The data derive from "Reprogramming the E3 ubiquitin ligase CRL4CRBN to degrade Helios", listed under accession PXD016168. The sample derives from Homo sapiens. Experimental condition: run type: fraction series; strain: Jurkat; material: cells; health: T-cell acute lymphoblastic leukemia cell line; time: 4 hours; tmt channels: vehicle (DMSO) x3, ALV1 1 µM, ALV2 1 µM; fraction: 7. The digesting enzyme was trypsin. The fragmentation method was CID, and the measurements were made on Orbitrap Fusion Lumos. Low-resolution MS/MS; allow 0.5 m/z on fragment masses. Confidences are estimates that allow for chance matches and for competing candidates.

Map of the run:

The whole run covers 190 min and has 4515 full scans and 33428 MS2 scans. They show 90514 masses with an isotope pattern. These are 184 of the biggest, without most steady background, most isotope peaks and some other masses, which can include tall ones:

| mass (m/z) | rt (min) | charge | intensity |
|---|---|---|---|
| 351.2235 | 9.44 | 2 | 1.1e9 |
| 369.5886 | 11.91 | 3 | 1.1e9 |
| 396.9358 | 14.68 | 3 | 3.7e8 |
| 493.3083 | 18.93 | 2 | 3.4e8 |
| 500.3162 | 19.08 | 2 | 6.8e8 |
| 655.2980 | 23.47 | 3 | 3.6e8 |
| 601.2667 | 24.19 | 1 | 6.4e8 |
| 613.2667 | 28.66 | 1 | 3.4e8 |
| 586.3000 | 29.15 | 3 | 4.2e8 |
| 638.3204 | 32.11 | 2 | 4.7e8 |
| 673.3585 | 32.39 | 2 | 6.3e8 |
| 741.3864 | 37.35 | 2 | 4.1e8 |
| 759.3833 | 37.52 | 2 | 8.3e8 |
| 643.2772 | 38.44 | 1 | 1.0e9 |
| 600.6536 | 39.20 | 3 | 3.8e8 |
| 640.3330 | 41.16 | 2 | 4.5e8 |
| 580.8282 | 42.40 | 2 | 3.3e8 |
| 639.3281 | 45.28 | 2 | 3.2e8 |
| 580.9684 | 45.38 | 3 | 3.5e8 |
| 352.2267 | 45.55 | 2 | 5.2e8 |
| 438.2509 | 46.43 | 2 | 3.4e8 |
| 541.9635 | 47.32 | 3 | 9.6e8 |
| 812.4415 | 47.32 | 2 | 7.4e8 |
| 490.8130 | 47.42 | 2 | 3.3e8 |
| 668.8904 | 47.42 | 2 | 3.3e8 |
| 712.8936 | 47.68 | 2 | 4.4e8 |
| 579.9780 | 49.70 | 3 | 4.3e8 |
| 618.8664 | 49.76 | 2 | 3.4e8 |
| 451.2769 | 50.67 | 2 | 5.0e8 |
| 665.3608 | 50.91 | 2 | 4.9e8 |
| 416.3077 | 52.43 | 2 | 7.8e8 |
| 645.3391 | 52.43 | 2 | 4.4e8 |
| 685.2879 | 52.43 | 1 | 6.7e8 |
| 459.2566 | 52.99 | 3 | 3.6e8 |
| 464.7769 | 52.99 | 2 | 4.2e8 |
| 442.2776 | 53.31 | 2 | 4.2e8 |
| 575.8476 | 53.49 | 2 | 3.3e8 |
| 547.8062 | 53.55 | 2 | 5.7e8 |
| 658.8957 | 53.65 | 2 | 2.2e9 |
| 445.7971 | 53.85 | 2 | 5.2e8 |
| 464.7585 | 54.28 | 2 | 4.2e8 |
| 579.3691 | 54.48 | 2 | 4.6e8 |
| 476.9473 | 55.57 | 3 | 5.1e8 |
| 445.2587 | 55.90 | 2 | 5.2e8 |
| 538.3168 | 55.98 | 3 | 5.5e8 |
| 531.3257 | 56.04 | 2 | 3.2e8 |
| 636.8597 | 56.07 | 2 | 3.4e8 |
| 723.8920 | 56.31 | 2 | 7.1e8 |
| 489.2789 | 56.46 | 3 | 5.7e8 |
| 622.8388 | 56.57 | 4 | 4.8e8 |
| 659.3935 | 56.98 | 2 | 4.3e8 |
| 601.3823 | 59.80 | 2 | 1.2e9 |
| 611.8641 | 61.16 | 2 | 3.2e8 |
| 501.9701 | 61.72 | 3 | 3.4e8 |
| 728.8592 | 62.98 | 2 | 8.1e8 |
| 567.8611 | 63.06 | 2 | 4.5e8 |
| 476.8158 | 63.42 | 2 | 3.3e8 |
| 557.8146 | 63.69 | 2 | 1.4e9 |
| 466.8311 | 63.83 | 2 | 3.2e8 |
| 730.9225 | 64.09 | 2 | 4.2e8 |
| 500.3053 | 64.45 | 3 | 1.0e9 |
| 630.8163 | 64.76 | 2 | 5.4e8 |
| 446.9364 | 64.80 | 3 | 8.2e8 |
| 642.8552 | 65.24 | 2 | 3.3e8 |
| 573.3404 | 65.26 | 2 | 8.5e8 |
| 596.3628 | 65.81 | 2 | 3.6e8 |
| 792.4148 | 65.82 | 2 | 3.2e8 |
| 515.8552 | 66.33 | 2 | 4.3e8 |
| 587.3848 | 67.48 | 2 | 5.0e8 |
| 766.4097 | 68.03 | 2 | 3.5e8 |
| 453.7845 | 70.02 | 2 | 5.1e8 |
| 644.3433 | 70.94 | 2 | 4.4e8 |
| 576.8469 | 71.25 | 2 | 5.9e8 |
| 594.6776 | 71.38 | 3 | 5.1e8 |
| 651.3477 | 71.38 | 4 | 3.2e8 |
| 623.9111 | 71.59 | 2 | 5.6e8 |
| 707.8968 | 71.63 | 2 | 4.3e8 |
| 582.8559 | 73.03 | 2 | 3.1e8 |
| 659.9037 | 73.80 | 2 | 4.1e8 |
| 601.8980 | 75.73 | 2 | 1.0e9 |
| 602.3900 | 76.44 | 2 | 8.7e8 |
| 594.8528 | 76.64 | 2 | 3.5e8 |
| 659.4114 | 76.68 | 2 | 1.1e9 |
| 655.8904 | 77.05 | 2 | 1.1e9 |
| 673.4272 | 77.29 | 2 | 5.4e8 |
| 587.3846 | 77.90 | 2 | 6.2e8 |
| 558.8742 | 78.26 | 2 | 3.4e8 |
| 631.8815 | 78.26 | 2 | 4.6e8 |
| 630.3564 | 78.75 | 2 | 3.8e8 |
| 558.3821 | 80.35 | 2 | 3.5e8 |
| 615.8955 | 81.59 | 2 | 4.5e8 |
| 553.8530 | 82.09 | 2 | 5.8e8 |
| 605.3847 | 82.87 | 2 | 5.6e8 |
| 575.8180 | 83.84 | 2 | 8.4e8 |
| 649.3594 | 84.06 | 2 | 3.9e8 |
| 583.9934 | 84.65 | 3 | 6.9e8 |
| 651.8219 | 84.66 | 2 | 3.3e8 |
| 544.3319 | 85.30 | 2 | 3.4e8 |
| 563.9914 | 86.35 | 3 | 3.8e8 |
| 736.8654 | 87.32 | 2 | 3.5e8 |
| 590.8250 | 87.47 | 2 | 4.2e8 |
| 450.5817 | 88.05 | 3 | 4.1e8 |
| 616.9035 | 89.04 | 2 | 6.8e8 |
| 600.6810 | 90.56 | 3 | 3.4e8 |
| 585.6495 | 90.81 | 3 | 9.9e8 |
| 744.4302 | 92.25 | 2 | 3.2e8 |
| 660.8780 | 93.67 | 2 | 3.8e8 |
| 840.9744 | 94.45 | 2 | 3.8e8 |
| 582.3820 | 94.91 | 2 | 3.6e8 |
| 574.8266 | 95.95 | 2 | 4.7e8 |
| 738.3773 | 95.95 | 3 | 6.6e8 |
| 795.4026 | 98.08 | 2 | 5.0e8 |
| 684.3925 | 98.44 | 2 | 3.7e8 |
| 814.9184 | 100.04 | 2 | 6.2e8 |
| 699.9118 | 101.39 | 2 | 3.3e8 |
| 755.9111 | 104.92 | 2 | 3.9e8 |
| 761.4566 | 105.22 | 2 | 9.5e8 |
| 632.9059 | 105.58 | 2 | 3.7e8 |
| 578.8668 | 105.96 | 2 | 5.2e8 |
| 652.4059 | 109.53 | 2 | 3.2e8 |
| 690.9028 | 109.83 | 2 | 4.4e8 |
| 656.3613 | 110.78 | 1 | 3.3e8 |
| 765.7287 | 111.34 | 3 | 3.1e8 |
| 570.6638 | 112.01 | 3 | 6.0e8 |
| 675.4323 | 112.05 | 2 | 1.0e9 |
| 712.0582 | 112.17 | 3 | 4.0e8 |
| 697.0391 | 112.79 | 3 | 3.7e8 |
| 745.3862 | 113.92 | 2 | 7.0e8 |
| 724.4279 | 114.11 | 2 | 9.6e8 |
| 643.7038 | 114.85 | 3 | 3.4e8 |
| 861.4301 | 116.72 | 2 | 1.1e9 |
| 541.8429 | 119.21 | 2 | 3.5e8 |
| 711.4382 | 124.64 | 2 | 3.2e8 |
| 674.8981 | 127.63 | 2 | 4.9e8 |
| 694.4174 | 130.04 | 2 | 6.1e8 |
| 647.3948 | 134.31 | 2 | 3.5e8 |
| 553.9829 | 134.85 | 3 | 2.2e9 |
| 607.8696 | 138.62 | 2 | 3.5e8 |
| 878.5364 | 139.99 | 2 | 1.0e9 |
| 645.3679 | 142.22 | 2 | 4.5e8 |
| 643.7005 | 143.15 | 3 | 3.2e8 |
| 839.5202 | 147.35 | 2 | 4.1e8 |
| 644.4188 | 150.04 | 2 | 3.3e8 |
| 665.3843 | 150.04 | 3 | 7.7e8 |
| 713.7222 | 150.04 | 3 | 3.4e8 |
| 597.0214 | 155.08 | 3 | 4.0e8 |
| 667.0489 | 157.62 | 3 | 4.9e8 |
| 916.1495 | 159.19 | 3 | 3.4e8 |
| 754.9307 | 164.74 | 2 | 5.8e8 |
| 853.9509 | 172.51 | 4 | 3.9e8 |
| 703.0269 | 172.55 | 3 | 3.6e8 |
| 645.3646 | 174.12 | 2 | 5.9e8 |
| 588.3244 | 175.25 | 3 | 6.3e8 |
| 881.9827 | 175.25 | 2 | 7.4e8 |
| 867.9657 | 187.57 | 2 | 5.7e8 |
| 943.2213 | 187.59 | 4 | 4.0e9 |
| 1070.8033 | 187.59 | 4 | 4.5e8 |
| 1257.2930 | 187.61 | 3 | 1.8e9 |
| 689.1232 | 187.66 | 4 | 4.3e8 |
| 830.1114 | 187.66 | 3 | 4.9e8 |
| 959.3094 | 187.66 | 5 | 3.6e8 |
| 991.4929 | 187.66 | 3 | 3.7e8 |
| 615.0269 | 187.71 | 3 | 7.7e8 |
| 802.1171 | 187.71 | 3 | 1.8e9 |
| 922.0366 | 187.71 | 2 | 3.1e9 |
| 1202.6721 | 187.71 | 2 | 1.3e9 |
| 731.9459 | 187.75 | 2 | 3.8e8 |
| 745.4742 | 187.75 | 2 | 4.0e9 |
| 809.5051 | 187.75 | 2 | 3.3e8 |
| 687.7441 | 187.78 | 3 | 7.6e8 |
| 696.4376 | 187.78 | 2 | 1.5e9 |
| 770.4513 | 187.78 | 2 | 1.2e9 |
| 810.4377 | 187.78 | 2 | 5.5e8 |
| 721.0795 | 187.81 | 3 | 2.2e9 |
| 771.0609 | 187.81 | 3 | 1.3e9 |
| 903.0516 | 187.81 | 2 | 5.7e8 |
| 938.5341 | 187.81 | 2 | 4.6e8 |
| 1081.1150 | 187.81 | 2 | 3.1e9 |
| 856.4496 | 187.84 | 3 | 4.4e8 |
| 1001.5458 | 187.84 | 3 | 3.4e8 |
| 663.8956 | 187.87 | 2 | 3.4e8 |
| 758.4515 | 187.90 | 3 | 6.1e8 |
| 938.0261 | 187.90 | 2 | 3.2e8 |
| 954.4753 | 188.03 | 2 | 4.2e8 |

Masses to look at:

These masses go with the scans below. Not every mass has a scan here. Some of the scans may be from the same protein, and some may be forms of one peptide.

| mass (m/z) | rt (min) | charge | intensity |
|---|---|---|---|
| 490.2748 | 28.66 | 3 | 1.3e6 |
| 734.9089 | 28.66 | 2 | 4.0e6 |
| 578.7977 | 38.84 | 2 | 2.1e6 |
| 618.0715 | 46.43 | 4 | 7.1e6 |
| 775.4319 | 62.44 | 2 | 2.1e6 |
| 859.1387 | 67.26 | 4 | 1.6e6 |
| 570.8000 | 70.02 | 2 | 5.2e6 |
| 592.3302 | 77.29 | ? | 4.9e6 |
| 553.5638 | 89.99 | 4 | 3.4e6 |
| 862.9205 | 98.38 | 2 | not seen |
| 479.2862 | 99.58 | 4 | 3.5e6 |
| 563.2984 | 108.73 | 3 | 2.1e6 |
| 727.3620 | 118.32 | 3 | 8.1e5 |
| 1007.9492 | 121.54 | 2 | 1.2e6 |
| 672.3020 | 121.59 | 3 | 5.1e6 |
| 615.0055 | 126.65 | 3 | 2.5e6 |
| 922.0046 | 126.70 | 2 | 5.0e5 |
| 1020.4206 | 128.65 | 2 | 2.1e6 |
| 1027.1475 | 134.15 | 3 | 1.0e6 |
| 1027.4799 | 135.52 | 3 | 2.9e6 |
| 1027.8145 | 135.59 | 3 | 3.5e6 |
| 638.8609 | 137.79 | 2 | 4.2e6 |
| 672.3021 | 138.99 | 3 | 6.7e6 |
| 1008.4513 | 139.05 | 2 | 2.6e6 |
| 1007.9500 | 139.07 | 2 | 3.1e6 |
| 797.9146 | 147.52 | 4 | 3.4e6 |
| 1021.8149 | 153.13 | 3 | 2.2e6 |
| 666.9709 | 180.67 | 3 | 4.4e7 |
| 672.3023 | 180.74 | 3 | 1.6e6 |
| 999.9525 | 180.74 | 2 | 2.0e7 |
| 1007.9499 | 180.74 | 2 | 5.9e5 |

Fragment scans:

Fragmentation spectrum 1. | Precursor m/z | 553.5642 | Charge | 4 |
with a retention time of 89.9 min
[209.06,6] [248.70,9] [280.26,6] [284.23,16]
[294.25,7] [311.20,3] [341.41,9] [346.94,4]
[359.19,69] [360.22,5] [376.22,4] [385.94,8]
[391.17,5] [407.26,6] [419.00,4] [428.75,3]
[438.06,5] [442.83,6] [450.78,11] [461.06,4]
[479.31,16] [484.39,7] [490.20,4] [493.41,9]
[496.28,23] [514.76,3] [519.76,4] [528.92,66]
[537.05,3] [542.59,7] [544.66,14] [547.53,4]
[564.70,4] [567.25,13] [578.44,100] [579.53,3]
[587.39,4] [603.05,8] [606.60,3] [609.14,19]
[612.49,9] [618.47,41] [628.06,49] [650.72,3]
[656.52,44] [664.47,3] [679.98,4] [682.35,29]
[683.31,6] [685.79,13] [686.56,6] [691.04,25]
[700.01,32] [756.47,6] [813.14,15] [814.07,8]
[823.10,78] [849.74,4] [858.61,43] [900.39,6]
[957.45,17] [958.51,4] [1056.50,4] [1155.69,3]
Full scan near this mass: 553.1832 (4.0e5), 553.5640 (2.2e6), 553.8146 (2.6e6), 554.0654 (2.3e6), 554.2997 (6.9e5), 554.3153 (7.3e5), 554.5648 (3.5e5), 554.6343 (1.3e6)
Annotated peaks:
| m/z | ion |
|---|---|
| 359.19 | y3 +PSR |
| 496.28 | y4 +H |
| 248.70 | y4^2 |
| 567.25 | y5 +A |
| 284.23 | y5^2 |
| 682.35 | y6 +D |
| 407.26 | y7^2 +M |
| 900.39 | y8 +S |
| 450.78 | y8^2 |
| 957.45 | y9 +G |
| 479.31 | y9^2 |
| 1056.50 | y10 +V |
| 385.94 | y11^3 +V |
| 664.47 | y13^2 +TA |
| 813.14 | y16^2 +PSI |
| 587.39 | b1 +(+229.16)-K(+229.16) |
| 294.25 | b1^2 |
| 493.41 | b5^2 |
| 628.06 | b8^2 +AVV |
| 700.01 | b10^2 +GS |
| 823.10 | b12^2 +MD |
| 858.61 | b13^2 +A |
| 618.47 | b14^3 +H |
| 691.04 | b10-H2O^2 |
| 528.92 | y10^2 or b6^2 |
| 578.44 | y11^2 or b7^2 |
| 656.52 | a2 or b9^2 |
| 360.22 | y3 13C |
| 683.31 | y6 13C |
| 958.51 | y9 13C |
Best hit: (+229.16)-K(+229.16)PSITAVVGSMDAHPSR (99%)

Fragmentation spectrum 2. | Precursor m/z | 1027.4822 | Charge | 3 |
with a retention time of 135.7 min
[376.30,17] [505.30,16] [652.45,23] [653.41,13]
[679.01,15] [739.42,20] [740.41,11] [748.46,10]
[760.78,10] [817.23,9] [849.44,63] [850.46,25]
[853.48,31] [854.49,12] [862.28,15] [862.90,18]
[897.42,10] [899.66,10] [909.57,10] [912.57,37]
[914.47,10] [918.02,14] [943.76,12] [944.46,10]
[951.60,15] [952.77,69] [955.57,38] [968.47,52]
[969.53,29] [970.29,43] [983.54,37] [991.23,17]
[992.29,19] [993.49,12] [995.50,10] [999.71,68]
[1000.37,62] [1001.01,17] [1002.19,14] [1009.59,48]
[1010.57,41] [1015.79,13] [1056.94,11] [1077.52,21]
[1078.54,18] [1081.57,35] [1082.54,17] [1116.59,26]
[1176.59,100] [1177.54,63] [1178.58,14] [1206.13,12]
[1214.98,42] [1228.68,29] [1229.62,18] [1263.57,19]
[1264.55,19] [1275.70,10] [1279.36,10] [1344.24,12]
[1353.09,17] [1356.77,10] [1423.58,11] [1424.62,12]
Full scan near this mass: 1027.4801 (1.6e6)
Annotated peaks:
| m/z | ion |
|---|---|
| 376.30 | y1 +K(+229.16) |
| 505.30 | y2 +E |
| 652.45 | y3 +F |
| 739.42 | y4 +S |
| 853.48 | y5 +N |
| 968.47 | y6 +D |
| 1081.57 | y7 +L |
| 1228.68 | y8 +F |
| 1356.77 | y9 +Q |
| 679.01 | y9^2 |
| 909.57 | y13^2 |
| 952.77 | y14^2 +S |
| 1116.59 | y17^2 +PMV |
| 748.46 | b4 |
| 849.44 | b5 +T |
| 1077.52 | b7 +PM |
| 1176.59 | b8 +V |
| 1263.57 | b9 +S |
| 1423.58 | b10 +C(+57.02) |
| 862.90 | b13^2 +GN(+0.98)E |
| 1000.37 | b15^2 +QF |
| 1056.94 | b16^2 +L |
| 1214.98 | b19^2 +DNS |
| 918.02 | b14-H2O^2 |
| 1206.13 | b19-H2O^2 |
| 1344.24 | b21-H2O^2 |
| 1353.09 | b21^2 or y21-H2O^2 |
| 740.41 | y4 13C |
| 850.46 | b5 13C |
| 854.49 | y5 13C |
| 969.53 | y6 13C |
| 1078.54 | b7 13C |
| 1082.54 | y7 13C |
| 1177.54 | b8 13C |
| 1229.62 | y8 13C |
| 1264.55 | b9 13C |
| 1424.62 | b10 13C |
Best hit: (+229.16)-QQM(+15.99)DTPMVSC(+57.02)GN(+0.98)EQFLDNSFEK(+229.16) (50%); alternatively (+229.16)-QQM(+15.99)DTPMVSC(+57.02)GNEQFLDNSFEK(+229.16) isolated at M+1 (30%); alternatively another sequence or form (20%)

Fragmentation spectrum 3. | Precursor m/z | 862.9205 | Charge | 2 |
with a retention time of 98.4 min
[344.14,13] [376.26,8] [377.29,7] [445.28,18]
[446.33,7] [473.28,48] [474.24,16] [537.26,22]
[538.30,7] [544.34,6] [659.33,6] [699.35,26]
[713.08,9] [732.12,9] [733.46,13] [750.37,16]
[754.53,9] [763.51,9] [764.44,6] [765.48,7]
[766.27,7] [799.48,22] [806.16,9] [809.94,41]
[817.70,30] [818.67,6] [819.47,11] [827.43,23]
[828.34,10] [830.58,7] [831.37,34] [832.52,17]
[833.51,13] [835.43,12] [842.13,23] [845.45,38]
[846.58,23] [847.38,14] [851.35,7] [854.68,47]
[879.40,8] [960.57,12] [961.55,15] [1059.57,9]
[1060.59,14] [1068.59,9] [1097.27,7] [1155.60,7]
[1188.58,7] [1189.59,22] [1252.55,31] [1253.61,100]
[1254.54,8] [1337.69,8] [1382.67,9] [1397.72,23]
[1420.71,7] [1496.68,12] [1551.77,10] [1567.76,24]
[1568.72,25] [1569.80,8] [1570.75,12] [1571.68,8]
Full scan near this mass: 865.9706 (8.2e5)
Annotated peaks:
| m/z | ion |
|---|---|
| 537.26 | y4 |
| 765.48 | y6 +VE |
| 1155.60 | y9 +YQV |
| 1252.55 | y10 +P |
| 344.14 | b1 +(+229.16)-N |
| 473.28 | b2 +E |
| 733.46 | b4 +PY |
| 960.57 | b6 +QV |
| 1059.57 | b7 +V |
| 1188.58 | b8 +E |
| 445.28 | a2 |
| 474.24 | b2 13C |
| 538.30 | y4 13C |
Best hit: (+229.16)-NEPYQVVEC(+57.02)AMR (99%)

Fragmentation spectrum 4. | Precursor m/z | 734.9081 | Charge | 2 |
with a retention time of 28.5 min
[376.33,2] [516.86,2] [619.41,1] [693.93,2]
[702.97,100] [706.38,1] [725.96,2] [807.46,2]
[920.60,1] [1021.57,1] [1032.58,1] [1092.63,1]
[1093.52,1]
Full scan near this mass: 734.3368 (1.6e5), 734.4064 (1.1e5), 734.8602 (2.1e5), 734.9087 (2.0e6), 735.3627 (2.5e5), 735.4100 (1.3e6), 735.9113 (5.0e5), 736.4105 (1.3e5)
Annotated peaks:
| m/z | ion |
|---|---|
| 376.33 | y1 +K(+229.16) |
| 619.41 | y4 +GGE |
Best hit: (+229.16)-M(+15.99)ATLTSGGEK(+229.16) (90%)

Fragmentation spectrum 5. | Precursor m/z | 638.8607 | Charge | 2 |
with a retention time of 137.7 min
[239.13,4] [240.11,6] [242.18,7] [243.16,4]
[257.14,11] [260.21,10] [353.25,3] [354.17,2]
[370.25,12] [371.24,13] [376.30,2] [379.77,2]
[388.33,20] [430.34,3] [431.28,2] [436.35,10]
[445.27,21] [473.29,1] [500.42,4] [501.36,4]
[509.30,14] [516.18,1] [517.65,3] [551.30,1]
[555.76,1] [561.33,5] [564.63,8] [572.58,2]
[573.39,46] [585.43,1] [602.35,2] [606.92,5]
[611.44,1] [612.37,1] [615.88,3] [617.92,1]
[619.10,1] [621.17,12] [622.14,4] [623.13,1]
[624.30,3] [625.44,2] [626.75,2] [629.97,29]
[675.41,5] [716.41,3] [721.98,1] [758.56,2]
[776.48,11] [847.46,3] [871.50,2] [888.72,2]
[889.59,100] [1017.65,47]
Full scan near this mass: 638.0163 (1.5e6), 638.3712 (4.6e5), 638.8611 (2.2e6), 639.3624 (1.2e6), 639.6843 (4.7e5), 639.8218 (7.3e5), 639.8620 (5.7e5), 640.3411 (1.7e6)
Annotated peaks:
| m/z | ion |
|---|---|
| 260.21 | y2 +QL |
| 388.33 | y3 +Q |
| 602.35 | y5 +TI |
| 716.41 | y6 +N |
| 847.46 | y7 +M |
| 430.34 | b2 +(+229.16)-TV |
| 561.33 | b3 +M |
| 675.41 | b4 +N |
| 776.48 | b5 +T |
| 889.59 | b6 +I |
| 1017.65 | b7 +Q |
| 242.18 | y2-H2O |
| 370.25 | y3-H2O |
| 371.24 | y3-NH3 |
| 871.50 | b6-H2O |
| 629.97 | prec-H2O^2 |
Best hit: (+229.16)-TVMNTIQQL (99%)

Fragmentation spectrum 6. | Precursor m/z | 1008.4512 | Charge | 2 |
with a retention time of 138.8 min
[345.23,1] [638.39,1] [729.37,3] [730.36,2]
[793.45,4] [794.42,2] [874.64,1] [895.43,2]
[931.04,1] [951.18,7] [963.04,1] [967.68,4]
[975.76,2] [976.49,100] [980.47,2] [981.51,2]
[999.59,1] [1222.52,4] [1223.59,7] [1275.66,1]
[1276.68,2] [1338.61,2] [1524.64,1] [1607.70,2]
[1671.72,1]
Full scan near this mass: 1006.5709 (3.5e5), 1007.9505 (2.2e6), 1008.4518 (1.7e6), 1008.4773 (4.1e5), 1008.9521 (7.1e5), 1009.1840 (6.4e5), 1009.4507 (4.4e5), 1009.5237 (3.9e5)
Annotated peaks:
| m/z | ion |
|---|---|
| 980.47 | y7 |
| 1222.52 | y9 +LE |
| 345.23 | b1 +(+229.16)-D |
| 793.45 | b5 |
| 794.42 | b5 13C |
Best hit: (+229.16)-DM(+15.99)GEDLEC(+57.02)LC(+57.02)QIMR isolated at M+1 (55%); alternatively another sequence or form (45%)

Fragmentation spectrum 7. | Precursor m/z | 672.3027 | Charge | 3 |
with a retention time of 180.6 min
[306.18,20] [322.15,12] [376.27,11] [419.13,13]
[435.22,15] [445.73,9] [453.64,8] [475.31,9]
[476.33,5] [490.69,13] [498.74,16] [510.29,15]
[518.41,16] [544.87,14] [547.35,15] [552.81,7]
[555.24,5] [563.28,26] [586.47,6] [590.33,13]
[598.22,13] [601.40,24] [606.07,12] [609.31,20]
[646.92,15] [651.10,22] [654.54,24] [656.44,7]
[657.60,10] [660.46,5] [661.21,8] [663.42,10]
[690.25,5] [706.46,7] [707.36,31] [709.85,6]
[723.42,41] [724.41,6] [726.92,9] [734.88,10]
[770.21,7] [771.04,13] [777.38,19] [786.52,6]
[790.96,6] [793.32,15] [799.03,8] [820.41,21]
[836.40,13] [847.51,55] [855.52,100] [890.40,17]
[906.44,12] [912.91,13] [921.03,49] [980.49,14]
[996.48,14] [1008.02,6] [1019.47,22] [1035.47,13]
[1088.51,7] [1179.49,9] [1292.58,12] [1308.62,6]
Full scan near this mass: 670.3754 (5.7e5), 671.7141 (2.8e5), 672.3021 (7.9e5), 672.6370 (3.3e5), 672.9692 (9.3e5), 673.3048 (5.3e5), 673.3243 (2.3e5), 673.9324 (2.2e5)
Annotated peaks:
| m/z | ion |
|---|---|
| 322.15 | y2 +M(+15.99)R |
| 435.22 | y3 +I |
| 563.28 | y4 +Q |
| 723.42 | y5 +C(+57.02) |
| 836.40 | y6 +L |
| 996.48 | y7 +C(+57.02) |
| 498.74 | y7^2 |
| 770.21 | y12^2 |
| 777.38 | b5 |
| 890.40 | b6 +L |
| 1019.47 | b7 +E |
| 510.29 | b7^2 |
| 1179.49 | b8 +C(+57.02) |
| 590.33 | b8^2 |
| 1292.58 | b9 +L |
| 646.92 | b9^2 |
| 726.92 | b10^2 +C(+57.02) |
| 790.96 | b11^2 +Q |
| 847.51 | b12^2 +I |
| 921.03 | b13^2 +M(+15.99) |
| 706.46 | y5-NH3 |
| 724.41 | y5 13C |
Best hit: (+229.16)-DMGEDLEC(+57.02)LC(+57.02)QIM(+15.99)R (95%)

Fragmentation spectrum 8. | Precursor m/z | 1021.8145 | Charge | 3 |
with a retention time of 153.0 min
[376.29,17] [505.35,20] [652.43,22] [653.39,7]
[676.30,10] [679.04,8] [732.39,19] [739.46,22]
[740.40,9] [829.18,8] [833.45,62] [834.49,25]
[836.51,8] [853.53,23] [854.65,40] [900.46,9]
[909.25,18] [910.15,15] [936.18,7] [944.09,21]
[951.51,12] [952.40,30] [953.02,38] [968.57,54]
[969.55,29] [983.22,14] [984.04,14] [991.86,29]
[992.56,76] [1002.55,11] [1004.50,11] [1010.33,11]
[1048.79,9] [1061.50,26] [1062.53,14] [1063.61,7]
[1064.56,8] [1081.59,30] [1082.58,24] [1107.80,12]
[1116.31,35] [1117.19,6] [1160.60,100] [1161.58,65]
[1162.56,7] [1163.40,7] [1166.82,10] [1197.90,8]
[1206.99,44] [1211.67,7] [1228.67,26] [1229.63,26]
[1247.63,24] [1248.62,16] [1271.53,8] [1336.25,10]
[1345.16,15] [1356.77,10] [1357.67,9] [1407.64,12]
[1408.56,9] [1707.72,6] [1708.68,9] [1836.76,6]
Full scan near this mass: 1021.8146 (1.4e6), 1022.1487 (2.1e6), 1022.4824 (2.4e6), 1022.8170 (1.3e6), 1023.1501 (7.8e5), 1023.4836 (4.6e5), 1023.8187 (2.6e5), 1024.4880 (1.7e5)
Annotated peaks:
| m/z | ion |
|---|---|
| 376.29 | y1 +K(+229.16) |
| 505.35 | y2 +E |
| 652.43 | y3 +F |
| 739.46 | y4 +S |
| 853.53 | y5 +N |
| 968.57 | y6 +D |
| 1081.59 | y7 +L |
| 1228.67 | y8 +F |
| 1356.77 | y9 +Q |
| 679.04 | y9^2 |
| 829.18 | y12^2 +GNE |
| 909.25 | y13^2 +C(+57.02) |
| 952.40 | y14^2 +S |
| 1116.31 | y17^2 +PMV |
| 1166.82 | y18^2 +T |
| 732.39 | b4 |
| 833.45 | b5 +T |
| 1061.50 | b7 +PM |
| 1160.60 | b8 +V |
| 1247.63 | b9 +S |
| 1407.64 | b10 +C(+57.02) |
| 1707.72 | b13 +GNE |
| 854.65 | b13^2 |
| 991.86 | b15^2 +QF |
| 1048.79 | b16^2 +L |
| 1206.99 | b19^2 +DNS |
| 836.51 | y5-NH3 |
| 951.51 | y6-NH3 |
| 1064.56 | y7-NH3 |
| 1211.67 | y8-NH3 |
| 983.22 | b15-H2O^2 |
| 653.39 | y3 13C |
| 740.40 | y4 13C |
| 834.49 | b5 13C |
| 969.55 | y6 13C |
| 1062.53 | b7 13C |
| 1082.58 | y7 13C |
| 1161.58 | b8 13C |
| 1248.62 | b9 13C |
| 1357.67 | y9 13C |
| 1408.56 | b10 13C |
Best hit: (+229.16)-QQMDTPMVSC(+57.02)GNEQFLDNSFEK(+229.16) (99%)

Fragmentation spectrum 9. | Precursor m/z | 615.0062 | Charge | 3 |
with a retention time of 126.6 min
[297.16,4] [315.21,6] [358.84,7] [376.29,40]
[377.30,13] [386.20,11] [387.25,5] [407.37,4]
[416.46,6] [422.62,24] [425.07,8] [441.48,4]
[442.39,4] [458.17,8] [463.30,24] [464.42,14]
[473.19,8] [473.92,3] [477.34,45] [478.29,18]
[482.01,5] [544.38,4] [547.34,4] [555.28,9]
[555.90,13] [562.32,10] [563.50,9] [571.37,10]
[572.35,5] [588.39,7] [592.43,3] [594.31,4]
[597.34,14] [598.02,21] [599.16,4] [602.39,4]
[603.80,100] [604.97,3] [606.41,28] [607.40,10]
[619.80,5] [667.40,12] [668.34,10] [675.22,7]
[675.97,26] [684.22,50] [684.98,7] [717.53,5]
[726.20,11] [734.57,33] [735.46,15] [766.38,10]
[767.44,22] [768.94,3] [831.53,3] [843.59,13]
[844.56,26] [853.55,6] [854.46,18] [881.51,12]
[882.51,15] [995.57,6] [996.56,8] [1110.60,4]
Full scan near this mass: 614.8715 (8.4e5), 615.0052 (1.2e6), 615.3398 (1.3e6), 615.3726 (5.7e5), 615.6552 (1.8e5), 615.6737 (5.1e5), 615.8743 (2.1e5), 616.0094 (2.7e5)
Annotated peaks:
| m/z | ion |
|---|---|
| 376.29 | y1 +K(+229.16) |
| 477.34 | y2 +T |
| 606.41 | y3 +E |
| 482.01 | y6^2 +NNQ |
| 442.39 | b2 +(+229.16)-VL |
| 571.37 | b3 +E |
| 881.51 | b5 +YF |
| 441.48 | b5^2 |
| 995.57 | b6 +N |
| 684.22 | b9^2 +NQE |
| 588.39 | y3-H2O |
| 555.28 | y7^2 or b7^2 |
| 734.57 | b10^2 or y4 |
| 377.30 | y1 13C |
| 478.29 | y2 13C |
| 572.35 | b3 13C |
| 607.40 | y3 13C |
Best hit: (+229.16)-VLEYFNNQETK(+229.16) (99%)

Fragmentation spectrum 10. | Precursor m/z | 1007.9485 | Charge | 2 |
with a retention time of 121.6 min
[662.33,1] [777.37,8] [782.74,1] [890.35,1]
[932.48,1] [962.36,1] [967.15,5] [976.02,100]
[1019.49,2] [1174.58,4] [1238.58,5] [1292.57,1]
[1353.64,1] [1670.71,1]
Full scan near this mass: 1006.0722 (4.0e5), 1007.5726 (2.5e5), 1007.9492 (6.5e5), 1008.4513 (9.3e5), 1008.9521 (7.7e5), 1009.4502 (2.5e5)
Same neutral mass as scan 7, in a different charge state, but 59 min earlier. Recurring here: scan 7's b5, b7 and b9.
Annotated peaks:
| m/z | ion |
|---|---|
| 1238.58 | y9 |
| 1353.64 | y10 +D |
| 1670.71 | y13 +MGE |
| 662.33 | b4 |
| 777.37 | b5 +D |
| 1019.49 | b7 +LE |
| 1292.57 | b9 +C(+57.02)L |
Best hit: (+229.16)-DMGEDLEC(+57.02)LC(+57.02)QIM(+15.99)R (90%)

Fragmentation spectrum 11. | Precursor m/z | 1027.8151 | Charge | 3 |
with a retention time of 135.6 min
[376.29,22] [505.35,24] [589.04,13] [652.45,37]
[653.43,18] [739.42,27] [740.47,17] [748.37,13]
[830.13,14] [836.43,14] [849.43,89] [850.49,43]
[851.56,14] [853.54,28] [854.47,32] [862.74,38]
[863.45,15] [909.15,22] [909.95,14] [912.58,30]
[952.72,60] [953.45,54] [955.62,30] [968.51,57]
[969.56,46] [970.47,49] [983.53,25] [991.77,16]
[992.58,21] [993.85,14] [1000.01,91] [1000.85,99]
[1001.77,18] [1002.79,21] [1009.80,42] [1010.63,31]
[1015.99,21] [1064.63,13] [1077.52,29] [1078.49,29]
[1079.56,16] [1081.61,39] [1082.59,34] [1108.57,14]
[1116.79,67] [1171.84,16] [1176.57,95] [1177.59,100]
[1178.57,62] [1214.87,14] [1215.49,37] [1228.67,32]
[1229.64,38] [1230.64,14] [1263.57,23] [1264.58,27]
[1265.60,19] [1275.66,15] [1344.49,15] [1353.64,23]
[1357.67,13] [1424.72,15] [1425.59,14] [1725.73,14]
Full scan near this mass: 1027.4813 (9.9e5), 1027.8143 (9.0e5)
Annotated peaks:
| m/z | ion |
|---|---|
| 376.29 | y1 +K(+229.16) |
| 505.35 | y2 +E |
| 652.45 | y3 +F |
| 739.42 | y4 +S |
| 968.51 | y6 +DN |
| 1081.61 | y7 +L |
| 1228.67 | y8 +F |
| 909.15 | y13^2 |
| 952.72 | y14^2 +S |
| 748.37 | b4 |
| 849.43 | b5 +T |
| 1077.52 | b7 +PM |
| 1176.57 | b8 +V |
| 589.04 | b8^2 |
| 1263.57 | b9 +S |
| 862.74 | b13^2 |
| 1000.01 | b15^2 +QF |
| 1214.87 | b19^2 |
| 836.43 | y5-NH3 |
| 1064.63 | y7-NH3 |
| 853.54 | y5 or b13-H2O^2 |
| 653.43 | y3 13C |
| 850.49 | b5 13C |
Best hit: (+229.16)-QQM(+15.99)DTPMVSC(+57.02)GNEQFLDNSFEK(+229.16) isolated at M+2 (95%)

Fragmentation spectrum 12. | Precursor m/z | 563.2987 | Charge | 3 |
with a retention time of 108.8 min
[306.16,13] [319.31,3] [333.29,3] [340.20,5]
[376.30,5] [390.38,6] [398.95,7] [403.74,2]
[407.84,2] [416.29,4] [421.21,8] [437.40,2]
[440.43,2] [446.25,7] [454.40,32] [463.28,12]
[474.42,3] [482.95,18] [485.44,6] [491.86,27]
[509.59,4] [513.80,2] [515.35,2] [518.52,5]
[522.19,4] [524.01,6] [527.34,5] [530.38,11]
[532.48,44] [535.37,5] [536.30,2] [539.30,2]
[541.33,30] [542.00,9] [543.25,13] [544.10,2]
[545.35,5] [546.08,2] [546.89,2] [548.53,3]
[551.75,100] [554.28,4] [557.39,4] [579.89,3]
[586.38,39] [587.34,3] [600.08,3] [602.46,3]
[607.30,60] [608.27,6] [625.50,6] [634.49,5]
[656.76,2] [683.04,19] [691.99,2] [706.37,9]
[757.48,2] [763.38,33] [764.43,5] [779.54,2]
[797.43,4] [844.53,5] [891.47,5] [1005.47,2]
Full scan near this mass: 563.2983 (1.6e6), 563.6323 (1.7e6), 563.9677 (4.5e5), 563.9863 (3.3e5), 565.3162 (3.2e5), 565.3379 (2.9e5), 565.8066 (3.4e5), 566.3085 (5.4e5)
Annotated peaks:
| m/z | ion |
|---|---|
| 306.16 | y2 +MR |
| 421.21 | y3 +D |
| 607.30 | y4 +W |
| 706.37 | y5 +V |
| 763.38 | y6 +G |
| 891.47 | y7 +Q |
| 446.25 | y7^2 |
| 1005.47 | y8 +N |
| 551.75 | y9^2 +P |
| 602.46 | y10^2 +T |
| 485.44 | b3 +(+229.16)-AIA |
| 586.38 | b4 +T |
| 797.43 | b6 +PN |
| 463.28 | b7^2 +Q |
| 491.86 | b8^2 +G |
| 541.33 | b9^2 +V |
| 454.40 | b7-H2O^2 |
| 482.95 | b8-H2O^2 |
| 532.48 | b9-H2O^2 |
| 683.04 | b11-H2O^2 |
| 543.25 | y9-NH3^2 or y9-H2O^2 |
| 587.34 | b4 13C |
| 608.27 | y4 13C |
| 764.43 | y6 13C |
Best hit: (+229.16)-AIATPNQGVWDMR (99%)

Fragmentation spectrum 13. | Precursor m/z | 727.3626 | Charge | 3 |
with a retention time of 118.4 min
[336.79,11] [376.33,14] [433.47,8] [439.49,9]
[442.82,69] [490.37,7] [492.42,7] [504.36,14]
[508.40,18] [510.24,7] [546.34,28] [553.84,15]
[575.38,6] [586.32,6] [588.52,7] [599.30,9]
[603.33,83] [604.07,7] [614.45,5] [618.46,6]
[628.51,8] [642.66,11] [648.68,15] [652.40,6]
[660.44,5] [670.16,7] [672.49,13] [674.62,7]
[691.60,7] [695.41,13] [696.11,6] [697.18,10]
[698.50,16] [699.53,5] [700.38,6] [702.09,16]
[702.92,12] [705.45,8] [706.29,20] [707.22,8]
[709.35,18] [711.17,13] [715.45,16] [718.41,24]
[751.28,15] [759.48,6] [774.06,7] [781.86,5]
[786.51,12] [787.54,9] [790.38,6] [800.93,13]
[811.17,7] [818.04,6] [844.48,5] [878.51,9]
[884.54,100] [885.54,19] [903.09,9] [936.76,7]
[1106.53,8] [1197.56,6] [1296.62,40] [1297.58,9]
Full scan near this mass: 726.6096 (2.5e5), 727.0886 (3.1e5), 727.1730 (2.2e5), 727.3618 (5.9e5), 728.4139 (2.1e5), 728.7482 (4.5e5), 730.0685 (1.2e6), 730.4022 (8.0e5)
Annotated peaks:
| m/z | ion |
|---|---|
| 376.33 | y1 +K(+229.16) |
| 504.36 | y2 +Q |
| 575.38 | y3 +A |
| 672.49 | y4 +P |
| 336.79 | y4^2 |
| 787.54 | y5 +D |
| 884.54 | y6 +P |
| 442.82 | y6^2 |
| 492.42 | y7^2 +V |
| 652.40 | y9^2 +C(+57.02)C(+57.02) |
| 696.11 | y10^2 +S |
| 818.04 | y12^2 +PF |
| 546.34 | b3 +(+229.16)-C(+57.02)GV |
| 790.38 | b5 +PF |
| 439.49 | b6^2 +S |
| 1197.56 | b8 +C(+57.02)C(+57.02) |
| 599.30 | b8^2 |
| 1296.62 | b9 +V |
| 648.68 | b9^2 |
| 903.09 | b14^2 |
| 510.24 | b7-H2O^2 |
| 885.54 | y6 13C |
| 1297.58 | b9 13C |
Best hit: (+229.16)-C(+57.02)GVPFSC(+57.02)C(+57.02)VPDPAQK(+229.16) (99%)

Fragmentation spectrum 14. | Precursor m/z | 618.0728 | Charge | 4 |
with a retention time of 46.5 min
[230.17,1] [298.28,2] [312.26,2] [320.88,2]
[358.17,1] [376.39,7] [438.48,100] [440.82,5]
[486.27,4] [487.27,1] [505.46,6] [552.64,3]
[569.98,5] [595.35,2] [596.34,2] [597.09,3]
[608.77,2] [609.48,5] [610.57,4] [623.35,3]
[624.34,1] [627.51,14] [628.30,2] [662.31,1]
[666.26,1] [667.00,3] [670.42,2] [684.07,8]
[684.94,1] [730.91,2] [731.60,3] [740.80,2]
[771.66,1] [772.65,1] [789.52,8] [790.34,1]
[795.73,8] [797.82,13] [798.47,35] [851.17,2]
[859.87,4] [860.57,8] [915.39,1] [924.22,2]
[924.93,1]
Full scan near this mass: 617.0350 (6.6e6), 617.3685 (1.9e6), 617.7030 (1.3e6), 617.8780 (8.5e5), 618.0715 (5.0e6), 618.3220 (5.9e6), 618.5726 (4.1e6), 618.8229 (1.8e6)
Annotated peaks:
| m/z | ion |
|---|---|
| 438.48 | y5^2 |
| 552.64 | y7^2 +LD |
| 730.91 | y10^2 +EDI |
| 795.73 | y11^2 +E |
| 859.87 | y12^2 +E |
| 486.27 | b2 +(+229.16)-QQ |
| 623.35 | b3 +H |
| 440.82 | b5^2 +QE |
| 569.98 | b7^2 +EE |
| 627.51 | b8^2 +D |
| 684.07 | b9^2 +I |
| 797.82 | b11^2 +LD |
| 595.35 | a3 |
| 487.27 | b2 13C |
| 624.34 | b3 13C |
Best hit: (+229.16)-QQHQEEEDILDVRDEK(+229.16) (99%)

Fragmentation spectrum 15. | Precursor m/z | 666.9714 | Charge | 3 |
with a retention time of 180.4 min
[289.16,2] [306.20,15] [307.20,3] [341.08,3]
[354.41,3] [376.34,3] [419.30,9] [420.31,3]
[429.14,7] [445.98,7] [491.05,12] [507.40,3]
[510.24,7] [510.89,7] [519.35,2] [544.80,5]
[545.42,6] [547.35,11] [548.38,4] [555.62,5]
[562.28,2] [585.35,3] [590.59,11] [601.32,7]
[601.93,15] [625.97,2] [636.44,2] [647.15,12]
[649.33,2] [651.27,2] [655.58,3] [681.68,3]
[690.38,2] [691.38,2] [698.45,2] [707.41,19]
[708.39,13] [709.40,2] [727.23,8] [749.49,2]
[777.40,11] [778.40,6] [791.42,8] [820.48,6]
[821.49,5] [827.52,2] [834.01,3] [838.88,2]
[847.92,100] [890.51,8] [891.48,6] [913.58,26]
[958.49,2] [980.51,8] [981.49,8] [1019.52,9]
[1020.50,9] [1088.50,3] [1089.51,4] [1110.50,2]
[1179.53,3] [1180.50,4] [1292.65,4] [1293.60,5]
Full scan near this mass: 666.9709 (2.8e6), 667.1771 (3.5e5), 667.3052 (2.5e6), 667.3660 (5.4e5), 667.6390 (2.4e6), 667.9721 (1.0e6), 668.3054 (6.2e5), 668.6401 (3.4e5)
Relative to scan 10, the neutral mass is about 15.99 Da lighter. Shared peaks include scan 10's b5, b7 and b9.
Annotated peaks:
| m/z | ion |
|---|---|
| 306.20 | y2 +MR |
| 419.30 | y3 +I |
| 547.35 | y4 +Q |
| 707.41 | y5 +C(+57.02) |
| 820.48 | y6 +L |
| 980.51 | y7 +C(+57.02) |
| 491.05 | y7^2 |
| 777.40 | b5 |
| 890.51 | b6 +L |
| 1019.52 | b7 +E |
| 510.24 | b7^2 |
| 1179.53 | b8 +C(+57.02) |
| 590.59 | b8^2 |
| 1292.65 | b9 +L |
| 647.15 | b9^2 |
| 289.16 | y2-NH3 |
| 690.38 | y5-NH3 |
| 420.31 | y3 13C |
| 548.38 | y4 13C |
| 778.40 | b5 13C |
| 891.48 | b6 13C |
Best hit: (+229.16)-DMGEDLEC(+57.02)LC(+57.02)QIMR (99%)

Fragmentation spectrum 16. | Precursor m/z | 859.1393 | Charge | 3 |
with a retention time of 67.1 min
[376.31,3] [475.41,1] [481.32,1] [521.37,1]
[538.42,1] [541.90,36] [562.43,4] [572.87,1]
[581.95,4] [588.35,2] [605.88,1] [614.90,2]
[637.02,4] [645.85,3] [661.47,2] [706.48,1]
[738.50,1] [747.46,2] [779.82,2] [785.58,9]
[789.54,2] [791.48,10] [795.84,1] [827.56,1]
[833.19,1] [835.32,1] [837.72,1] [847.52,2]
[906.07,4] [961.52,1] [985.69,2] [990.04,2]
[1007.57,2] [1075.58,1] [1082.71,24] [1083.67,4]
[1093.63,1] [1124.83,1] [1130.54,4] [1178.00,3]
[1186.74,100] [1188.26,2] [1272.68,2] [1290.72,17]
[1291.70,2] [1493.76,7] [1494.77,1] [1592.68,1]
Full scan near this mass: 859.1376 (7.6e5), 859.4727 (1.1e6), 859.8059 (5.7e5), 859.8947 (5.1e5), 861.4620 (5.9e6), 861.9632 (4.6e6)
Annotated peaks:
| m/z | ion |
|---|---|
| 376.31 | y1 +K(+229.16) |
| 562.43 | y2 +W |
| 588.35 | y7^2 |
| 1290.72 | y8 +D |
| 645.85 | y8^2 |
| 791.48 | y11^2 +PPP |
| 1272.68 | y8-H2O |
| 1291.70 | y8 13C |
Best hit: (+229.16)-C(+57.02)FIRSTPPPDRIAWSWK(+229.16) (95%)

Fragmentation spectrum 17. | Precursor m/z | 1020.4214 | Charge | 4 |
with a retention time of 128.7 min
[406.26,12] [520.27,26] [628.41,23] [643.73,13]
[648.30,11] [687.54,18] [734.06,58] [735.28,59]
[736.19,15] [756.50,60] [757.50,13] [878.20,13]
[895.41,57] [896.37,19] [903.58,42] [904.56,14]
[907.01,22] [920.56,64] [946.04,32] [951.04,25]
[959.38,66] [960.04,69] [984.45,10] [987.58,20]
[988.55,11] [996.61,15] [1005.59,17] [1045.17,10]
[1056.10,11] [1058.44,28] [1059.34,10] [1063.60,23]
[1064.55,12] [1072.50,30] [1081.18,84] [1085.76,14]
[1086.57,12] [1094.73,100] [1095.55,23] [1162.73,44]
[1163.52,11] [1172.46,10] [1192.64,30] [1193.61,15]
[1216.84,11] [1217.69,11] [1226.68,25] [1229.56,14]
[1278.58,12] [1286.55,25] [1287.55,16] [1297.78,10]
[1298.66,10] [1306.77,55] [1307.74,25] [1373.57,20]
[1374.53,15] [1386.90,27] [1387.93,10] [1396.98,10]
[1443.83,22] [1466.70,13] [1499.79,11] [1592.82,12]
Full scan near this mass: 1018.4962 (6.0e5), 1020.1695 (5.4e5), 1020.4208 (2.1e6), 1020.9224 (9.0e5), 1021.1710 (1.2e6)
Annotated peaks:
| m/z | ion |
|---|---|
| 406.26 | y3 +C(+57.02)AR |
| 520.27 | y4 +N |
| 648.30 | y5 +Q |
| 735.28 | y6 +S |
| 895.41 | y7 +C(+57.02) |
| 1058.44 | y8 +Y |
| 1172.46 | y9 +N |
| 1229.56 | y10 +G |
| 1286.55 | y11 +G |
| 1373.57 | y12 +S |
| 687.54 | y12^2 |
| 946.04 | y16^2 |
| 1081.18 | y19^2 +GNV |
| 1162.73 | y20^2 +Y |
| 1226.68 | y21^2 +Q |
| 1386.90 | y23^2 +C(+57.02)C(+57.02) |
| 1443.83 | y24^2 +N |
| 628.41 | b4 |
| 756.50 | b5 +Q |
| 903.58 | b6 +F |
| 1063.60 | b7 +C(+57.02) |
| 1192.64 | b8 +E |
| 1466.70 | b10 +NC(+57.02) |
| 734.06 | b10^2 |
| 1045.17 | b15^2 |
| 1094.73 | b16^2 +V |
| 1216.84 | b18^2 +DE |
| 1217.69 | y21-H2O^2 |
| 1085.76 | b16-H2O^2 |
| 1306.77 | y22^2 or b9 |
| 736.19 | y6 13C |
| 757.50 | b5 13C |
| 896.37 | y7 13C |
| 904.56 | b6 13C |
| 1059.34 | y8 13C |
| 1064.55 | b7 13C |
| 1193.61 | b8 13C |
| 1287.55 | y11 13C |
| 1374.53 | y12 13C |
Best hit: (+229.16)-VEGLQFC(+57.02)ENC(+57.02)C(+57.02)QYGNVDEC(+57.02)LSGGNYC(+57.02)SQNC(+57.02)AR isolated at M+1 (95%)

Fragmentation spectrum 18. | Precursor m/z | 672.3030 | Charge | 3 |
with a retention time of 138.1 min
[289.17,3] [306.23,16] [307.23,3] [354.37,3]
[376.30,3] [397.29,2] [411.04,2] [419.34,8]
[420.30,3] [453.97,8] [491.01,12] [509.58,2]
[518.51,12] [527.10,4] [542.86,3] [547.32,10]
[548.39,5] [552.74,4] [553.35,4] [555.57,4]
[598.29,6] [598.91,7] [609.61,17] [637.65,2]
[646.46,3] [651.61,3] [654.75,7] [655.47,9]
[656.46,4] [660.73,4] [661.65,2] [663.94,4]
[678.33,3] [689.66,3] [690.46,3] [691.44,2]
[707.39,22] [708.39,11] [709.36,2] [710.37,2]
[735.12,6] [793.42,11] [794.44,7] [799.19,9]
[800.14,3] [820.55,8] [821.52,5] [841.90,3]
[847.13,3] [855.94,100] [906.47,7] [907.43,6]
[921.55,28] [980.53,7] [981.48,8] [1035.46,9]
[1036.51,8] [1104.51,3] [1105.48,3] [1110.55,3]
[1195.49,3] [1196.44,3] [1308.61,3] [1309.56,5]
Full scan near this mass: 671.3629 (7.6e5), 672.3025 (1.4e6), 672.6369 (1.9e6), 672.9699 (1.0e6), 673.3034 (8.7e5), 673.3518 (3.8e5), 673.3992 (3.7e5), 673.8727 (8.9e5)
Against scan 15, the neutral mass is about 15.99 Da heavier. The peaks in common include scan 15's y2, y3, y4, y5, y6, y7 and y7^2. Moved by the same mass, divided by the ion's charge: that scan's b5 to 793.42, b6 to 906.47, b7 to 1035.46, b7^2 to 518.51, b8 to 1195.49.
Annotated peaks:
| m/z | ion |
|---|---|
| 306.23 | y2 +MR |
| 419.34 | y3 +I |
| 547.32 | y4 +Q |
| 707.39 | y5 +C(+57.02) |
| 820.55 | y6 +L |
| 980.53 | y7 +C(+57.02) |
| 491.01 | y7^2 |
| 678.33 | b4 |
| 793.42 | b5 +D |
| 906.47 | b6 +L |
| 453.97 | b6^2 |
| 1035.46 | b7 +E |
| 518.51 | b7^2 |
| 1195.49 | b8 +C(+57.02) |
| 598.29 | b8^2 |
| 1308.61 | b9 +L |
| 799.19 | b11^2 +C(+57.02)Q |
| 289.17 | y2-NH3 |
| 420.30 | y3 13C |
| 548.39 | y4 13C |
| 708.39 | y5 13C |
| 794.44 | b5 13C |
| 821.52 | y6 13C |
Best hit: (+229.16)-DM(+15.99)GEDLEC(+57.02)LC(+57.02)QIMR (99%)

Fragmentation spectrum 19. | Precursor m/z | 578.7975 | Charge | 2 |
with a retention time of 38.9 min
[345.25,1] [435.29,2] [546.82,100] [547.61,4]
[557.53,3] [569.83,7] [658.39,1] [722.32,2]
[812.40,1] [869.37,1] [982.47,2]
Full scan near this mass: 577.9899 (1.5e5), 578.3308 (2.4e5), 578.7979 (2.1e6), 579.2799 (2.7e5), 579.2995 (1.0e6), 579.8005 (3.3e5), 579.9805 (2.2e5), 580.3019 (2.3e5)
Annotated peaks:
| m/z | ion |
|---|---|
| 435.29 | y3 +FIR |
| 812.40 | y6 +TM(+15.99)E |
| 345.25 | b1 +(+229.16)-D |
| 722.32 | b4 +TM(+15.99)E |
| 869.37 | b5 +F |
| 982.47 | b6 +I |
| 569.83 | prec-H2O^2 |
Best hit: (+229.16)-DTM(+15.99)EFIR (90%)

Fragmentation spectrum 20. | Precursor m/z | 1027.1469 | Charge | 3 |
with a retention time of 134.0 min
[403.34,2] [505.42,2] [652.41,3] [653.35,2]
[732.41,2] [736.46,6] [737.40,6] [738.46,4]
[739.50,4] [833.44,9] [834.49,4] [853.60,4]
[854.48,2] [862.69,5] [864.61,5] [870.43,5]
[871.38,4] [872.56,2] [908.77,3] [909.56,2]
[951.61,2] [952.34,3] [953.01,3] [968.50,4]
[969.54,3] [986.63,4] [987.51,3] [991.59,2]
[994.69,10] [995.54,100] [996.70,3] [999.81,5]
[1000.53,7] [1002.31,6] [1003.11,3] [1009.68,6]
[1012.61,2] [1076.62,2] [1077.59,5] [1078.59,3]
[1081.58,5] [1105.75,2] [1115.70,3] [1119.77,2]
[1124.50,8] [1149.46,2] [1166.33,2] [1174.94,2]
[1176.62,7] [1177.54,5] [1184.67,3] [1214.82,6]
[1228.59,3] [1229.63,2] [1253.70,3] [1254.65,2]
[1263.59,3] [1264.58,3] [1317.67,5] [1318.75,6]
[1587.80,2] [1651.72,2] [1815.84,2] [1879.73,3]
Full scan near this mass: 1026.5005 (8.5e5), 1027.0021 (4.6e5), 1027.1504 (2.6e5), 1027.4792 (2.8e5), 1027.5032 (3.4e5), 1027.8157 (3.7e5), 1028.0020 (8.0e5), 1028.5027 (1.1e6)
Against scan 8, the neutral mass is about 16.00 Da heavier. Shared peaks include scan 8's b4, b5, y2, y3, y6, y7 and y8. Moved by the same mass: that scan's b7 to 1077.59, b8 to 1176.62, b9 to 1263.59.
Annotated peaks:
| m/z | ion |
|---|---|
| 505.42 | y2 +EK(+229.16) |
| 652.41 | y3 +F |
| 968.50 | y6 +DNS |
| 1081.58 | y7 +L |
| 1228.59 | y8 +F |
| 732.41 | b4 |
| 833.44 | b5 +T |
| 1077.59 | b7 +PM(+15.99) |
| 1176.62 | b8 +V |
| 1263.59 | b9 +S |
| 834.49 | b5 13C |
| 1078.59 | b7 13C |
| 1177.54 | b8 13C |
| 1229.63 | y8 13C |
| 1264.58 | b9 13C |
Best hit: (+229.16)-QQMDTPM(+15.99)VSC(+57.02)GNEQFLDNSFEK(+229.16) (95%)

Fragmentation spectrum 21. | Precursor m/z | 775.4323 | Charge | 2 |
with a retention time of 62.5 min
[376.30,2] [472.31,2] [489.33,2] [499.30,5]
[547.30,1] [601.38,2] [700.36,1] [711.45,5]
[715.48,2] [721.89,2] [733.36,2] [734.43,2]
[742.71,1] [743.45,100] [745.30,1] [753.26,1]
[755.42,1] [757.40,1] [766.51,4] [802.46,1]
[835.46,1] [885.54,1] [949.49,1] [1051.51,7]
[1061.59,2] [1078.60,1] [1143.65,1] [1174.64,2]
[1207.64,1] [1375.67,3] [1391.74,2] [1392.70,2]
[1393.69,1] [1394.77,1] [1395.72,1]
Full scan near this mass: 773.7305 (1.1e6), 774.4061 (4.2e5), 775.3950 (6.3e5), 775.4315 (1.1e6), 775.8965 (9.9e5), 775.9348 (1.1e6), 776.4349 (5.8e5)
Annotated peaks:
| m/z | ion |
|---|---|
| 376.30 | y1 +K(+229.16) |
| 489.33 | y2 +L |
| 715.48 | y4 +PE |
| 835.46 | b5 |
| 1174.64 | b8 +PEL |
| 766.51 | prec-H2O^2 |
Best hit: (+229.16)-IEEM(+15.99)SPELK(+229.16) (90%)

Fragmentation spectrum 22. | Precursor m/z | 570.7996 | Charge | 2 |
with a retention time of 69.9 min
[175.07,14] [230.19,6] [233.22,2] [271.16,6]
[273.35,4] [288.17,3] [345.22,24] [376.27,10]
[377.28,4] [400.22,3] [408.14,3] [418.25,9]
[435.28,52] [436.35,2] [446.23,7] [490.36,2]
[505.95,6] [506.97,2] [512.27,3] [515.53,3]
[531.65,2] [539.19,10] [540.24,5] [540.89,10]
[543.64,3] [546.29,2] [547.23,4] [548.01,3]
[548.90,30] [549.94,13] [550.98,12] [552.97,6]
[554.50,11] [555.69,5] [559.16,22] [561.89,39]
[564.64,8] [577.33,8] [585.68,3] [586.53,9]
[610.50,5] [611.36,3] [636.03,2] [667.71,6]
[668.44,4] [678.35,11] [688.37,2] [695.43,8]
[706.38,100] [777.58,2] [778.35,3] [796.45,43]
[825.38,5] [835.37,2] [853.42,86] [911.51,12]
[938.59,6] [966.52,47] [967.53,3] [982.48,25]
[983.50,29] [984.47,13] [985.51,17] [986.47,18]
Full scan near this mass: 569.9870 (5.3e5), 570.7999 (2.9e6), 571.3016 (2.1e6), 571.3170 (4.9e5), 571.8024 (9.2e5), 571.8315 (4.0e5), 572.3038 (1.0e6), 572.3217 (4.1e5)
Compared with scan 19, the neutral mass is about 16.00 Da lighter. Recurring here: that scan's b1 and y3. Shifted by that mass: scan 19's b4 to 706.38, b5 to 853.42, b6 to 966.52, y6 to 796.45.
Annotated peaks:
| m/z | ion |
|---|---|
| 175.07 | y1 +R |
| 288.17 | y2 +I |
| 435.28 | y3 +F |
| 695.43 | y5 +ME |
| 796.45 | y6 +T |
| 345.22 | b1 +(+229.16)-D |
| 446.23 | b2 +T |
| 577.33 | b3 +M |
| 706.38 | b4 +E |
| 853.42 | b5 +F |
| 966.52 | b6 +I |
| 271.16 | y2-NH3 |
| 546.29 | y4-H2O |
| 547.23 | y4-NH3 |
| 778.35 | y6-H2O |
| 559.16 | b3-H2O |
| 688.37 | b4-H2O |
| 835.37 | b5-H2O |
| 825.38 | a5 |
| 418.25 | a2 or y3-NH3 |
| 678.35 | y5-NH3 or a4 |
| 561.89 | prec-H2O^2 |
| 436.35 | y3 13C |
| 967.53 | b6 13C |
Best hit: (+229.16)-DTMEFIR (99%)

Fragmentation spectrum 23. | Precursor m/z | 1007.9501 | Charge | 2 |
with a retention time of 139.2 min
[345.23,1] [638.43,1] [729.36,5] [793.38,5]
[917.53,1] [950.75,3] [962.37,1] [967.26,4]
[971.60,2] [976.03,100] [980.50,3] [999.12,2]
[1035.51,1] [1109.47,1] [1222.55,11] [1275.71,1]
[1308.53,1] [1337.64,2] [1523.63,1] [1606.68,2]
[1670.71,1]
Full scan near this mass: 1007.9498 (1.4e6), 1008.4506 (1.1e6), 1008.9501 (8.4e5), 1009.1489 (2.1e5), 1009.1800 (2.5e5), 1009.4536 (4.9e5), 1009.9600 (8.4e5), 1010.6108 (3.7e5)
Same neutral mass as scan 18, in a different charge state. Shared peaks include scan 18's b5, b7, b9 and y7.
Annotated peaks:
| m/z | ion |
|---|---|
| 980.50 | y7 |
| 1109.47 | y8 +E |
| 1222.55 | y9 +L |
| 1337.64 | y10 +D |
| 1670.71 | y13 +M(+15.99)GE |
| 345.23 | b1 +(+229.16)-D |
| 793.38 | b5 |
| 1035.51 | b7 +LE |
| 1308.53 | b9 +C(+57.02)L |
Best hit: (+229.16)-DM(+15.99)GEDLEC(+57.02)LC(+57.02)QIMR (99%)

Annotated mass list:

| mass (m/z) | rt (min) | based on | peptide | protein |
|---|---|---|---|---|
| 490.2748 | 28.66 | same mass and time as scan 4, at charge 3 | (+229.16)-M(+15.99)ATLTSGGEK(+229.16) | GPATCH4 |
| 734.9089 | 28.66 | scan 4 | (+229.16)-M(+15.99)ATLTSGGEK(+229.16) | GPATCH4 |
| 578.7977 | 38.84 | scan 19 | (+229.16)-DTM(+15.99)EFIR | CCP110 |
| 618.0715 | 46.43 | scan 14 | (+229.16)-QQHQEEEDILDVRDEK(+229.16) | GPATCH4 |
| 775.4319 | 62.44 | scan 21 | (+229.16)-IEEM(+15.99)SPELK(+229.16) | USP34 |
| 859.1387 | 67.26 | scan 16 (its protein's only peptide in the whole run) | (+229.16)-C(+57.02)FIRSTPPPDRIAWSWK(+229.16) | KIRREL3 (rests on one peptide) |
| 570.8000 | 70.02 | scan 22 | (+229.16)-DTMEFIR | CCP110 |
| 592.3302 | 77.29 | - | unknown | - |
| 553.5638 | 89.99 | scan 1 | (+229.16)-K(+229.16)PSITAVVGSMDAHPSR | AGO1 |
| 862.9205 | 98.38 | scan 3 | (+229.16)-NEPYQVVEC(+57.02)AMR | TTC17 |
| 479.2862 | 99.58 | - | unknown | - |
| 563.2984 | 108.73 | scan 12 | (+229.16)-AIATPNQGVWDMR | AGO1 |
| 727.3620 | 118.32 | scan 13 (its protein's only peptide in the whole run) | (+229.16)-C(+57.02)GVPFSC(+57.02)C(+57.02)VPDPAQK(+229.16) | TSPAN14 (rests on one peptide) |
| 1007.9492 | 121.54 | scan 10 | (+229.16)-DMGEDLEC(+57.02)LC(+57.02)QIM(+15.99)R | EIF4G2 |
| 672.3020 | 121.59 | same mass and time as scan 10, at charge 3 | (+229.16)-DMGEDLEC(+57.02)LC(+57.02)QIM(+15.99)R | EIF4G2 |
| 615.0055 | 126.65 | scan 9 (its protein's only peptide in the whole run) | (+229.16)-VLEYFNNQETK(+229.16) | FAM161A (rests on one peptide) |
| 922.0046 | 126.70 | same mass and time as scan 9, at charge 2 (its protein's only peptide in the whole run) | (+229.16)-VLEYFNNQETK(+229.16) | FAM161A (rests on one peptide) |
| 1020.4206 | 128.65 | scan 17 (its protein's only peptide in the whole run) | (+229.16)-VEGLQFC(+57.02)ENC(+57.02)C(+57.02)QYGNVDEC(+57.02)LSGGNYC(+57.02)SQNC(+57.02)AR isolated at M+1 | L3MBTL3 (rests on one peptide) |
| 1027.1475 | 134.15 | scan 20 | (+229.16)-QQMDTPM(+15.99)VSC(+57.02)GNEQFLDNSFEK(+229.16) | CCP110 |
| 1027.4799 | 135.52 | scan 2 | (+229.16)-QQM(+15.99)DTPMVSC(+57.02)GN(+0.98)EQFLDNSFEK(+229.16) (uncertain) | CCP110 |
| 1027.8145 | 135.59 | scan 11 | (+229.16)-QQM(+15.99)DTPMVSC(+57.02)GNEQFLDNSFEK(+229.16) isolated at M+2 | CCP110 |
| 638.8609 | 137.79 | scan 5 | (+229.16)-TVMNTIQQL | RB1 |
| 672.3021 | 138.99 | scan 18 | (+229.16)-DM(+15.99)GEDLEC(+57.02)LC(+57.02)QIMR | EIF4G2 |
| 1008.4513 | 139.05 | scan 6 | (+229.16)-DM(+15.99)GEDLEC(+57.02)LC(+57.02)QIMR isolated at M+1 (uncertain) | EIF4G2, if the peptide is right |
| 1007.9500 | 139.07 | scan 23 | (+229.16)-DM(+15.99)GEDLEC(+57.02)LC(+57.02)QIMR | EIF4G2 |
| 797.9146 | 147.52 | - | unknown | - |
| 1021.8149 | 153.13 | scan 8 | (+229.16)-QQMDTPMVSC(+57.02)GNEQFLDNSFEK(+229.16) | CCP110 |
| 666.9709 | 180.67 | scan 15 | (+229.16)-DMGEDLEC(+57.02)LC(+57.02)QIMR | EIF4G2 |
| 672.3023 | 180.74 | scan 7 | (+229.16)-DMGEDLEC(+57.02)LC(+57.02)QIM(+15.99)R | EIF4G2 |
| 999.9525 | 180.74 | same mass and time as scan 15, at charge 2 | (+229.16)-DMGEDLEC(+57.02)LC(+57.02)QIMR | EIF4G2 |
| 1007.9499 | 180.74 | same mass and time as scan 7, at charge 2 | (+229.16)-DMGEDLEC(+57.02)LC(+57.02)QIM(+15.99)R | EIF4G2 |

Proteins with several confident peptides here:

- Scans 1 and 12: 2 peptides of Protein argonaute-1 (AGO1, Q9UL18). These scans cover residues 424-436 and 606-622 of its 857 residues.
- Scans 2, 8, 11, 19, 20 and 22: 2 peptides of Centriolar coiled-coil protein of 110 kDa (CCP110, O43303). These scans cover residues 562-583 and 829-835 of its 1012 residues.
- Scans 4 and 14: 2 peptides of G patch domain-containing protein 4 (GPATCH4, Q5T3I0). These scans cover residues 112-121 and 383-398 of its 446 residues.